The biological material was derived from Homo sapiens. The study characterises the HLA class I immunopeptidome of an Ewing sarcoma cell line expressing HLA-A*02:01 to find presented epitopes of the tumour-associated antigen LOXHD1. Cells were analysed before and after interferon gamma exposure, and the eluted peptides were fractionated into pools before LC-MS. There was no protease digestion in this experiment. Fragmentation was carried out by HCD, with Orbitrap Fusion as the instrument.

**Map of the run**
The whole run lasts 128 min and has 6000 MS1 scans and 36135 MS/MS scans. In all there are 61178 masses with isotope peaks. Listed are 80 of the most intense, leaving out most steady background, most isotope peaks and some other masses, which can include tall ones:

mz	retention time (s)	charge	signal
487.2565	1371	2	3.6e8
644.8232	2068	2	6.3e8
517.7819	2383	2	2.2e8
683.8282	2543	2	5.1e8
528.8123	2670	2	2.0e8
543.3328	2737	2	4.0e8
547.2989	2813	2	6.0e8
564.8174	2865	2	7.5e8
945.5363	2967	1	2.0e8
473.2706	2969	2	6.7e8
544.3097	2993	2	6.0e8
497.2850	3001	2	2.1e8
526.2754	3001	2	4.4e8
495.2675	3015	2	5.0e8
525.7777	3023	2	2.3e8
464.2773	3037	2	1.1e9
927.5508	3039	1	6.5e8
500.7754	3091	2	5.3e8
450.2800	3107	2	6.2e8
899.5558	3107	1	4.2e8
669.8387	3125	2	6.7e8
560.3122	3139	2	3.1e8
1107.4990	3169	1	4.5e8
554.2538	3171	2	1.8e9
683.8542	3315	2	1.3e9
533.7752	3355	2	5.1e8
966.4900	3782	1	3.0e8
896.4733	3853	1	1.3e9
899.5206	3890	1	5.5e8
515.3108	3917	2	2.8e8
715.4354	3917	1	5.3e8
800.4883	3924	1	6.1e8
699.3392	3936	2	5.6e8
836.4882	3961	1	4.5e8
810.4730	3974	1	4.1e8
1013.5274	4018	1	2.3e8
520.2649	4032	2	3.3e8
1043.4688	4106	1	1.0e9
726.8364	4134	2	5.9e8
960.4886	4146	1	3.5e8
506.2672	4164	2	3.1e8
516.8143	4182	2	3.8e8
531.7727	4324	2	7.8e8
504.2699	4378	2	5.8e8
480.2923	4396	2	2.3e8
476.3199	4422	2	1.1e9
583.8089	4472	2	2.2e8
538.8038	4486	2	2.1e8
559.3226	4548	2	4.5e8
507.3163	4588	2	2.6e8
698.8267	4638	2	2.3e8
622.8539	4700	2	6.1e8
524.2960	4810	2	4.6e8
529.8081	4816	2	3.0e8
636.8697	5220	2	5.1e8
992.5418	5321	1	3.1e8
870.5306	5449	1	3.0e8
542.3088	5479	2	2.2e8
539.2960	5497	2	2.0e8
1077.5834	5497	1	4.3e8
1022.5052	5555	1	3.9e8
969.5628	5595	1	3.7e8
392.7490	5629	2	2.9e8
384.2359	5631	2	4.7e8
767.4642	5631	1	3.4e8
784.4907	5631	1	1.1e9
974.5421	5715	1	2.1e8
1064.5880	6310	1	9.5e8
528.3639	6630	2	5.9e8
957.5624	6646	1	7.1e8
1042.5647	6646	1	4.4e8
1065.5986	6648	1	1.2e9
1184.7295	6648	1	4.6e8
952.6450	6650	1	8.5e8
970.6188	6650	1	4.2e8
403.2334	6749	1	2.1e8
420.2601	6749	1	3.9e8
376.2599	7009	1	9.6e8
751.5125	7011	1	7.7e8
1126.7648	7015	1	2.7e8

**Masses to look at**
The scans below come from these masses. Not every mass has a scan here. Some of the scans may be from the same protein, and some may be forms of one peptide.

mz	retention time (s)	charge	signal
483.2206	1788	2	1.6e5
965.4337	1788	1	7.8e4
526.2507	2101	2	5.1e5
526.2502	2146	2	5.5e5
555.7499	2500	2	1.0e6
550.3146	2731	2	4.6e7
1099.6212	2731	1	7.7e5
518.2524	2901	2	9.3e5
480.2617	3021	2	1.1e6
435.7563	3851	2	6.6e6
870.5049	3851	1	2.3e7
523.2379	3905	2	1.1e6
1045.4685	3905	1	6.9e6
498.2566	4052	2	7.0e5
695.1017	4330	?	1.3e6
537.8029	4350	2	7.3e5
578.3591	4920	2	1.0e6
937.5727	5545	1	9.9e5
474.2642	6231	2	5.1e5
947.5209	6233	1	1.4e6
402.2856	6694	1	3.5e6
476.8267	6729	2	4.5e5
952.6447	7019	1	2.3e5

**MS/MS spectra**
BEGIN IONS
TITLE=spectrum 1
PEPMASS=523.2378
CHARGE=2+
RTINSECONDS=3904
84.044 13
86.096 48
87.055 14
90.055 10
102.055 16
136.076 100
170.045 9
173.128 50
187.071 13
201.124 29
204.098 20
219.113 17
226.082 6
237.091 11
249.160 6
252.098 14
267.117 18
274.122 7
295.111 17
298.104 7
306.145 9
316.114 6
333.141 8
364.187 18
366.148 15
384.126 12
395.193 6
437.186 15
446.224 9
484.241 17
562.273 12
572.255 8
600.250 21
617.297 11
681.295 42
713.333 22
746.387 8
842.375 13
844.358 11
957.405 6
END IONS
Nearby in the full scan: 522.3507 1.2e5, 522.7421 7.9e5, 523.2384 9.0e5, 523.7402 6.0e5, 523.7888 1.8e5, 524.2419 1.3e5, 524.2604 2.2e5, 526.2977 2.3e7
Best match: YMAAYIENA
Assignment confidence: 0.99
What each peak is:
immonium Y: 136.076
immonium L/I: 86.096
b6: 713.333
b5: 600.250
y2: 204.098
a2: 267.117
b2: 295.111
immonium E: 102.055
b4: 437.186
b3: 366.148
immonium N: 87.055
immonium E-H2O: 84.044
b7: 842.375
y2-NH3: 187.071
y1: 90.055
y4: 446.224
internal AAY: 306.145
y3: 333.141
a5: 572.255
internal MAA: 274.122
y3-NH3: 316.114

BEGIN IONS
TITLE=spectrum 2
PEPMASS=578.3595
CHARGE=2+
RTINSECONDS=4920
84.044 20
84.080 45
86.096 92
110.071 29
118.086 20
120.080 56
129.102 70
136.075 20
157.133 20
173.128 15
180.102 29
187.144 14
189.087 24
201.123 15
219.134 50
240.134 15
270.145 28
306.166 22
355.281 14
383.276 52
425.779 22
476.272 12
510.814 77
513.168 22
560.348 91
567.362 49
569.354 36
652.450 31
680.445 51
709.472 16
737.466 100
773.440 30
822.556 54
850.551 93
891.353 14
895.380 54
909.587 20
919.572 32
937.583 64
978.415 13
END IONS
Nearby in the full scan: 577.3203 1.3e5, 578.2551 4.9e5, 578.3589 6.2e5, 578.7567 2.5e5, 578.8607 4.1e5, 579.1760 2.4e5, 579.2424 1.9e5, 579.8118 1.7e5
Best match: RLLPSIGLSTV
Assignment confidence: 0.99
What each peak is:
b7: 737.466
b8: 850.551
immonium L/I: 86.096
b10-H2O++: 510.814
b9: 937.583
a8: 822.556
b3: 383.276
b6: 680.445
y2: 219.134
b5: 567.362
precursor-H2O++: 569.354
b9-H2O: 919.572
a6: 652.450
y8: 773.440
internal ST: 189.087
b8++: 425.779
y3: 306.166
a9: 909.587
y1: 118.086
a7: 709.472
y2-H2O: 201.123
a3: 355.281
y5: 476.272

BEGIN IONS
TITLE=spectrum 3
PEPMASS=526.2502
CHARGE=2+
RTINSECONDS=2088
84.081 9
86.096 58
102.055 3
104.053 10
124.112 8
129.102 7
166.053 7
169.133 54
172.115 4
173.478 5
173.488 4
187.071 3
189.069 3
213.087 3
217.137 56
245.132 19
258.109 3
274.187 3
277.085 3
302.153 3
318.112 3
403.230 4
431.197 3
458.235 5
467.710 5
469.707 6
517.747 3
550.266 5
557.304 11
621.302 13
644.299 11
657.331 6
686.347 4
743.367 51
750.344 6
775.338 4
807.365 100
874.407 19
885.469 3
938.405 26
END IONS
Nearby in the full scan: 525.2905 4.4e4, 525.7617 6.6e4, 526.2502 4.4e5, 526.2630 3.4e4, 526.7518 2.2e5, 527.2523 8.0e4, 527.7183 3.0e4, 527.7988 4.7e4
Best match: IMGEAM(+15.99)ERV
Assignment confidence: 0.99
What each peak is:
y7: 807.365
immonium L/I: 86.096
a2: 217.137
y7-CH4SO: 743.367
y8: 938.405
b2: 245.132
y8-CH4SO: 874.407
y5: 621.302
y5-CH4SO: 557.304
immonium M: 104.053
y6: 750.344
y8++: 469.707
b8++: 467.710
y4: 550.266
y3: 403.230
y6-CH4SO: 686.347
internal GE: 187.071
internal M(+15.99)E: 277.085
internal MG: 189.069
internal GEA: 258.109
internal MGE: 318.112
y2: 274.187
immonium E: 102.055
b4: 431.197
b3: 302.153

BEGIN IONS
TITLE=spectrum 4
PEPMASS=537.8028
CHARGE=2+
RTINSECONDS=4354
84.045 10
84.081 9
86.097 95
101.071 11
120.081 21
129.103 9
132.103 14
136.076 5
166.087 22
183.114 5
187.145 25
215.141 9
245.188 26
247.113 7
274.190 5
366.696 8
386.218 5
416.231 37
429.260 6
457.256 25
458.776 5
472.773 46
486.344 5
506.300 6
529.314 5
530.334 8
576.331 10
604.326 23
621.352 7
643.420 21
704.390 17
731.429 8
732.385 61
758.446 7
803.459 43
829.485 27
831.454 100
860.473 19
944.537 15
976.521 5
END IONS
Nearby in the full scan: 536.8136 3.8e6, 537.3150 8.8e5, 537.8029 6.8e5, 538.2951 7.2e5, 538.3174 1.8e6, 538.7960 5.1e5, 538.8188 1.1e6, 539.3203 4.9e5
Best match: TLENMLVRV
Assignment confidence: 0.98
What each peak is:
immonium L/I: 86.097
a2: 187.145
y7: 860.473
immonium E-H2O: 84.045
b2: 215.141
y6: 731.429
y2: 274.190
y4: 486.344

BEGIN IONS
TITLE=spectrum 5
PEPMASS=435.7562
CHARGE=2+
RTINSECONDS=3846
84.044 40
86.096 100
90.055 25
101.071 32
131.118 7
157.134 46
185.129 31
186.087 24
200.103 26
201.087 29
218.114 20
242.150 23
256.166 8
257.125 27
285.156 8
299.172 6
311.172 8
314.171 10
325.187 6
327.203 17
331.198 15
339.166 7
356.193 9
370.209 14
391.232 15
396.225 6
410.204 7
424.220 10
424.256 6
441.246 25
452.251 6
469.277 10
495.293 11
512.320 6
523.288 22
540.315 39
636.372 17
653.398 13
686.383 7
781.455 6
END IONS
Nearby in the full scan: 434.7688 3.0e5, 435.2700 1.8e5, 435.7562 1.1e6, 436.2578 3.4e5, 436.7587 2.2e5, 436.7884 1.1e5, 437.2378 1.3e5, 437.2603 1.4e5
Best match: ALANAVLQA
Assignment confidence: 0.99
What each peak is:
immonium L/I: 86.096
a2: 157.134
immonium Q-NH3: 84.044
b6: 540.315
immonium Q: 101.071
b2: 185.129
y2-NH3: 201.087
internal ANA: 257.125
y2-H2O: 200.103
b5: 441.246
y1: 90.055
internal AN: 186.087
internal LQ: 242.150
b6-NH3: 523.288
y2: 218.114
b7-NH3: 636.372
y3: 331.198
b4: 370.209
b7: 653.398
y3-NH3: 314.171
b5-NH3: 424.220
internal ANAV: 356.193
internal NAV: 285.156
b3: 256.166
y7: 686.383
internal LAN: 299.172
b8: 781.455
a6: 512.320

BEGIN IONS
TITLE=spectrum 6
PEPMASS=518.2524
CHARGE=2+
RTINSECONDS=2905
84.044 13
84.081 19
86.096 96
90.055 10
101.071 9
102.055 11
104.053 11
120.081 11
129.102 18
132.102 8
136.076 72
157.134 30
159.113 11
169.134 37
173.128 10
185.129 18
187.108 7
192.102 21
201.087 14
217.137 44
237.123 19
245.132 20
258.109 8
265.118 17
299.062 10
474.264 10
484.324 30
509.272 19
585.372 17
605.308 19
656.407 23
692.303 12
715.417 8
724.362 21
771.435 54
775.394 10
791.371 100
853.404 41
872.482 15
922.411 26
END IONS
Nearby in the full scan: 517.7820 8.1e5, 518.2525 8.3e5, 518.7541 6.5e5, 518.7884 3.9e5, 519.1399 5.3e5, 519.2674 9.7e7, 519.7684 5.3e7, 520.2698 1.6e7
Best match: LMGEVMREA
Assignment confidence: 0.80
What each peak is:
y7: 791.371
immonium L/I: 86.096
a2: 217.137
y8: 922.411
b2: 245.132
y5: 605.308
y2-H2O: 201.087
immonium E-H2O: 84.044
immonium M: 104.053
immonium E: 102.055
y1: 90.055
Likely interfering peptide: YTDATPLRV, 2+, precursor 518.28. Ions: b2 265.118, y4 484.324, y5 585.372, y6 656.407, y7 771.435, y8 872.482

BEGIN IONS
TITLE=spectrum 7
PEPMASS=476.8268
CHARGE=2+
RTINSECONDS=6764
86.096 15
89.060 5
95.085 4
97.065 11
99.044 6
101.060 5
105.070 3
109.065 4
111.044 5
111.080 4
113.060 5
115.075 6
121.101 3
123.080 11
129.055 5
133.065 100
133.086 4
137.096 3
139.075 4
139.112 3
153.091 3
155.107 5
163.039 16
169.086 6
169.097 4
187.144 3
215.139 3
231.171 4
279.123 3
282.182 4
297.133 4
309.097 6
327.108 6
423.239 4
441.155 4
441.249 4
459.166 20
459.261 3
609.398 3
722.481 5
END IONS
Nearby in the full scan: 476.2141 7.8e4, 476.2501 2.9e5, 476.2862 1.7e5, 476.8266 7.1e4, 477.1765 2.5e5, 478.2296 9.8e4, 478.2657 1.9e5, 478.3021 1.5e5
Best match: TILPAIILV
Assignment confidence: 0.85
What each peak is:
immonium L/I: 86.096
b7: 722.481
y2: 231.171
a2: 187.144
b6: 609.398
b2: 215.139

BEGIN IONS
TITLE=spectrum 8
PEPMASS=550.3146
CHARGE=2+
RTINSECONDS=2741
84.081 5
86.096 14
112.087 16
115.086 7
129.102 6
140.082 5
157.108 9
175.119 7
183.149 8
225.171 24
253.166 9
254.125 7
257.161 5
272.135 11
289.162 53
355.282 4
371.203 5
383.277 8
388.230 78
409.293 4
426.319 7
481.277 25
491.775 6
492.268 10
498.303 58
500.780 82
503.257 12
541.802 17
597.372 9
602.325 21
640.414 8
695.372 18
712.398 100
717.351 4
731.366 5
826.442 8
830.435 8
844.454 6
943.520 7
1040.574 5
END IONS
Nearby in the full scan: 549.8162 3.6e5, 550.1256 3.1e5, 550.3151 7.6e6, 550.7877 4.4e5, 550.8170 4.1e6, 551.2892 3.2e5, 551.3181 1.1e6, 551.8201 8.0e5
Best match: RLLDVDNRV
Assignment confidence: 0.99
What each peak is:
b6: 712.398
y3: 388.230
b4: 498.303
b4-NH3: 481.277
y5: 602.325
b6-NH3: 695.372
precursor-NH3++: 541.802
immonium R-NH3: 112.087
immonium L/I: 86.096
y4: 503.257
b5: 597.372
b2-NH3: 253.166
b7: 826.442
b3: 383.277
y7: 830.435
y8: 943.520
b8++: 491.775
y2-NH3: 257.161
y3-NH3: 371.203
a3: 355.282
y6: 717.351

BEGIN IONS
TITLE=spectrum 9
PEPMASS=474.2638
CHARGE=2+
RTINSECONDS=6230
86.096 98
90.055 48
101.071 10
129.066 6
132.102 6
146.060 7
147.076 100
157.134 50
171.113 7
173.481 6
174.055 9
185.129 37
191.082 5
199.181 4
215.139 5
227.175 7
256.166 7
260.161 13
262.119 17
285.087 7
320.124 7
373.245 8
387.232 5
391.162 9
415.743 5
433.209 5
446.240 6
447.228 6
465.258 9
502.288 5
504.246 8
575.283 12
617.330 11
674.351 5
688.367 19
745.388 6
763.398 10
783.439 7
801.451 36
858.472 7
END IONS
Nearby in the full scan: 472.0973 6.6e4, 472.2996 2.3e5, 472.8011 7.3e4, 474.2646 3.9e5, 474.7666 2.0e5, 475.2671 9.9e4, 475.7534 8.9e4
Best match: TLSVTWIGA
Assignment confidence: 0.90
What each peak is:
y2: 147.076
immonium L/I: 86.096
y1: 90.055
b7: 801.451
b6: 688.367
y3: 260.161
precursor-H2O++: 465.258
internal IG: 171.113
b8: 858.472
b7-H2O: 783.439
y2-H2O: 129.066
y4: 446.240
b2: 215.139
b5: 502.288

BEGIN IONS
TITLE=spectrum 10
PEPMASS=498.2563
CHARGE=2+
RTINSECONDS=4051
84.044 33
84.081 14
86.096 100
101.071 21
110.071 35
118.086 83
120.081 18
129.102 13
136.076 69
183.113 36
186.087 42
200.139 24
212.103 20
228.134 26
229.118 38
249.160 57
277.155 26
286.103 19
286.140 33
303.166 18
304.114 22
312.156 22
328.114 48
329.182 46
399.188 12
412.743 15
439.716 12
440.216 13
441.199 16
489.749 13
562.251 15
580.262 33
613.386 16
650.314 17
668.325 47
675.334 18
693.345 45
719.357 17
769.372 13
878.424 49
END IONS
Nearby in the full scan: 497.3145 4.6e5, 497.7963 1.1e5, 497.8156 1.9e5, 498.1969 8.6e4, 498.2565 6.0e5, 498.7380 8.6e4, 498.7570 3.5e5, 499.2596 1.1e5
Best match: YISDTLGQV
Assignment confidence: 0.99
What each peak is:
immonium L/I: 86.096
y1: 118.086
immonium Y: 136.076
a2: 249.160
b8: 878.424
b6: 693.345
internal GQ: 186.087
y2-NH3: 229.118
immonium Q-NH3: 84.044
y3-NH3: 286.140
b5: 580.262
b2: 277.155
internal SDT: 304.114
immonium Q: 101.071
internal SDT-H2O: 286.103
b6-H2O: 675.334
y3: 303.166
y7: 719.357
b5-H2O: 562.251
Likely interfering peptide: QVPDDLPNV, 2+, precursor 498.75. Ions: b2 228.134, y3 329.182, b4 440.216, b6 668.325, y7 769.372

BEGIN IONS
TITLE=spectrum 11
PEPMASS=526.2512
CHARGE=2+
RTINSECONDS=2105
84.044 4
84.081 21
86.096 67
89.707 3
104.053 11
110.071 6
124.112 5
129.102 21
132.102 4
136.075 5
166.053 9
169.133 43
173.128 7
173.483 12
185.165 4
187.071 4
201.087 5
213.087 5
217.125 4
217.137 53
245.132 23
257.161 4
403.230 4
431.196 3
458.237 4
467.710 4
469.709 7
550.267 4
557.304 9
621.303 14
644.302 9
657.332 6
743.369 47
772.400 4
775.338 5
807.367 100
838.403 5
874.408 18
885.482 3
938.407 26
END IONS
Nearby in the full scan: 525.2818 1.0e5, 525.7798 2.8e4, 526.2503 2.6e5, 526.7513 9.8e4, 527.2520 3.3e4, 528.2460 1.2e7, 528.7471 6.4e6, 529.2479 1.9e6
The same precursor as scan 3 and at about the same time. Shared peaks include scan 3's b4, b8++, y3, y4, y5, y7, y8 and y8++.
Best match: IMGEAM(+15.99)ERV
Assignment confidence: 0.99
What each peak is:
y7: 807.367
immonium L/I: 86.096
a2: 217.137
y7-CH4SO: 743.369
y8: 938.407
b2: 245.132
y8-CH4SO: 874.408
y5: 621.303
immonium M: 104.053
y5-CH4SO: 557.304
y8++: 469.709
internal EA: 201.087
y3: 403.230
immonium E-H2O: 84.044
y2-NH3: 257.161
internal GE: 187.071
b8++: 467.710
y4: 550.267
b4: 431.196

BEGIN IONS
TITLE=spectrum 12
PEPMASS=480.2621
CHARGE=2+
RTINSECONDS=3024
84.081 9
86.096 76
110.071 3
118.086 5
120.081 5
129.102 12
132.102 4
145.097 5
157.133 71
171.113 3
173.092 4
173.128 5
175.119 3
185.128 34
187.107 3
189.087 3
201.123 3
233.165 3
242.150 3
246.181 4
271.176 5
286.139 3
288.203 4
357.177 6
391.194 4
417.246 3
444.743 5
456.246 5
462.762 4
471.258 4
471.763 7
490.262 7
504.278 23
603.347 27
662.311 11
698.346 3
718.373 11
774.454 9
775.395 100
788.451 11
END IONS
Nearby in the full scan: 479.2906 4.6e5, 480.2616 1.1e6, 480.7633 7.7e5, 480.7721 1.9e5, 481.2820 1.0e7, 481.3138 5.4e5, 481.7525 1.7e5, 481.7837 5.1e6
Best match: ALGDVSERL
Assignment confidence: 0.99
What each peak is:
y7: 775.395
immonium L/I: 86.096
a2: 157.133
b2: 185.128
y5: 603.347
y4: 504.278
y6: 718.373
b4: 357.177
y2-NH3: 271.176
b5: 456.246
y8++: 444.743
y1: 132.102
y2: 288.203
precursor-H2O++: 471.258
b3: 242.150
internal LG: 171.113
y3: 417.246
internal LGD: 286.139
internal VS: 187.107

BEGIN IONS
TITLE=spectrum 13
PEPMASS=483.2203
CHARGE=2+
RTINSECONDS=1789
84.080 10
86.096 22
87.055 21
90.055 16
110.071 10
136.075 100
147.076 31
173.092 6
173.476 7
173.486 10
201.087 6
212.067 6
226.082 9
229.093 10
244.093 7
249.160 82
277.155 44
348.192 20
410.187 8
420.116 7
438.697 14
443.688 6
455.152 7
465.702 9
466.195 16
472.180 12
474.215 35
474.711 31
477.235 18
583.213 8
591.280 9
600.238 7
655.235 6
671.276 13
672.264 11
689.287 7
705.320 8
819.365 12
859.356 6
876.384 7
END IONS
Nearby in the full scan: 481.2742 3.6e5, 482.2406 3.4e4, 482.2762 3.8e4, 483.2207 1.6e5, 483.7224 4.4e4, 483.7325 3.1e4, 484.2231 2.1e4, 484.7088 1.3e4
Best match: YLAENNNGA
Assignment confidence: 0.99
What each peak is:
immonium Y: 136.075
a2: 249.160
b2: 277.155
precursor-H2O++: 474.215
precursor-NH3++: 474.711
y2: 147.076
immonium L/I: 86.096
immonium N: 87.055
b3: 348.192
b4: 477.235
y1: 90.055
y7-H2O: 671.276
y5-NH3: 472.180
b7: 819.365
y7-NH3: 672.264
internal NN: 229.093
b5: 591.280
b6: 705.320
y3-NH3: 244.093
y6-H2O: 600.238
y7: 689.287
b8: 876.384
internal AE: 201.087
b8-NH3: 859.356
internal AE-CO: 173.092

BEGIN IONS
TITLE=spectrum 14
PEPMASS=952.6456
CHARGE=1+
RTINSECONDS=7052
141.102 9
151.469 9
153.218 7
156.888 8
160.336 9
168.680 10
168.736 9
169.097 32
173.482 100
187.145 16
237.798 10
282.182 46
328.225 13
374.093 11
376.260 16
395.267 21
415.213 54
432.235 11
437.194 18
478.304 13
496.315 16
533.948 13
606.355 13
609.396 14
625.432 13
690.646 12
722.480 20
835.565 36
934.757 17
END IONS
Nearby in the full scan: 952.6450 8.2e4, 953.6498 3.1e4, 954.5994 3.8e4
Best match: TILPAIILV
Assignment confidence: 0.98
What each peak is:
internal LPA: 282.182
b8: 835.565
internal ILPA: 395.267
b7: 722.480
b5: 496.315
a2: 187.145
b6: 609.396
y6: 625.432
b5-H2O: 478.304
b3: 328.225

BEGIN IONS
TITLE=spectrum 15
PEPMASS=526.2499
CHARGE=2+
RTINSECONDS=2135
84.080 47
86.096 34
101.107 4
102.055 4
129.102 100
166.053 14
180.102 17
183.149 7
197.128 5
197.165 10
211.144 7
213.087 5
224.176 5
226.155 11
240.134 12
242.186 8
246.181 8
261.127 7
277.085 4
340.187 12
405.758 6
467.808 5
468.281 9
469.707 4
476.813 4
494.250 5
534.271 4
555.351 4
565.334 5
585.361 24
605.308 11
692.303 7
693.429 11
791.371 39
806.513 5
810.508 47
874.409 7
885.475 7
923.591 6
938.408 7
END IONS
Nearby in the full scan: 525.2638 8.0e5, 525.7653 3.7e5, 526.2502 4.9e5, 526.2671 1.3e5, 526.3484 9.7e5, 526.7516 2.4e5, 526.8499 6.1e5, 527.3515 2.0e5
Best match: IM(+15.99)GEAMERV
Assignment confidence: 0.85
Other contenders: LM(+15.99)GEVMREA, probability 0.15
Different peptides fit this precursor.
What each peak is (best match):
y7: 791.371
immonium L/I: 86.096
y5: 605.308
y8: 938.408
y8-CH4SO: 874.409
b2: 261.127
b2-CH4SO: 197.128
precursor-CH4SO++: 494.250
immonium E: 102.055
y8++: 469.707
y4: 534.271
Likely interfering peptide: KLPKPLEKV, 2+, precursor 526.35. Ions: b2 242.186, y2 246.181, y5 585.361, b7 806.513, y7 810.508, y8 923.591

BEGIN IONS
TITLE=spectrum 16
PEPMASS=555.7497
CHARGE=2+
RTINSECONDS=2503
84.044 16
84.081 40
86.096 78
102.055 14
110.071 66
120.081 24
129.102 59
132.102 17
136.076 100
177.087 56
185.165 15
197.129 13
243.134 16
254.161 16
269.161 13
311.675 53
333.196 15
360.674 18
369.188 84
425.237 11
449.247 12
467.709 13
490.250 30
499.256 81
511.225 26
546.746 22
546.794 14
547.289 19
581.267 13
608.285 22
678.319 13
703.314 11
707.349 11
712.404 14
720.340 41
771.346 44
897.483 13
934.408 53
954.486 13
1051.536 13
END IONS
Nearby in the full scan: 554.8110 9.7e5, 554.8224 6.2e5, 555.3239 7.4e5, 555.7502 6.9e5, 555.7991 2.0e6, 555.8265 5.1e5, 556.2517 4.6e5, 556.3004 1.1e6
Best match: KM(+15.99)GQFYYSA
Assignment confidence: 0.99
What each peak is:
immonium Y: 136.076
y2: 177.087
b7: 934.408
b6: 771.346
immonium K-NH3: 84.081
b8++: 511.225
immonium F: 120.081
precursor-H2O++: 546.746
b5: 608.285
immonium Q-NH3: 84.044
b7++: 467.709
b3-CH4SO: 269.161
b6-CH4SO: 707.349

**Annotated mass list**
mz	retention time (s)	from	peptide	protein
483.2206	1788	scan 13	YLAENNNGA	SIN3A
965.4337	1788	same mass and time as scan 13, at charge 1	YLAENNNGA	SIN3A
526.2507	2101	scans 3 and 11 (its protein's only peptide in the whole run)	IMGEAM(+15.99)ERV	TARS1 (rests on one peptide)
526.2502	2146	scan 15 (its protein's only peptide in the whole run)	IM(+15.99)GEAMERV	TARS1 (rests on one peptide)
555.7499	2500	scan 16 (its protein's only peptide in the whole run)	KM(+15.99)GQFYYSA	IFT56 (rests on one peptide)
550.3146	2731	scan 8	RLLDVDNRV	MT-CO2
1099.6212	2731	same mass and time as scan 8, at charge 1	RLLDVDNRV	MT-CO2
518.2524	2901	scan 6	LMGEVMREA (uncertain)	-
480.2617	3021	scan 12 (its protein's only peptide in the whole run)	ALGDVSERL	DENND1A (rests on one peptide)
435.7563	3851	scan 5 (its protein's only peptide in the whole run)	ALANAVLQA	LINS1 (rests on one peptide)
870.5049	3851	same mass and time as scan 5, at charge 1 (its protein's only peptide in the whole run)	ALANAVLQA	LINS1 (rests on one peptide)
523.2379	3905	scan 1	YMAAYIENA	COPS5
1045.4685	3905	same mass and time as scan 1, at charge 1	YMAAYIENA	COPS5
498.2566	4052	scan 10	YISDTLGQV	SAMD9 (or a close relative)
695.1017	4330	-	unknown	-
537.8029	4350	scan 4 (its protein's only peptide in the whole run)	TLENMLVRV	ZMYM2 (rests on one peptide)
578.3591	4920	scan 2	RLLPSIGLSTV	SAMD9
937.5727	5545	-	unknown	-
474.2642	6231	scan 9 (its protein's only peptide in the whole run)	TLSVTWIGA	KLK3 (rests on one peptide)
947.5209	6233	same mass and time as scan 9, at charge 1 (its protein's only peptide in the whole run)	TLSVTWIGA	KLK3 (rests on one peptide)
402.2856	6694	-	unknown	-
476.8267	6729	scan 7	TILPAIILV	MT-CO2
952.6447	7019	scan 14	TILPAIILV	MT-CO2

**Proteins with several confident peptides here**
- Scans 2 and 10: 2 peptides of Sterile alpha motif domain-containing protein 9 (SAMD9, Q5K651). These scans cover residues 630-640 and 1118-1126 of its 1589 residues. 1 of the peptides could also come from a close relative.
- Scans 7, 8 and 14: 2 peptides of Cytochrome c oxidase subunit 2 (MT-CO2, P00403). These scans cover residues 66-74 and 134-142 of its 227 residues.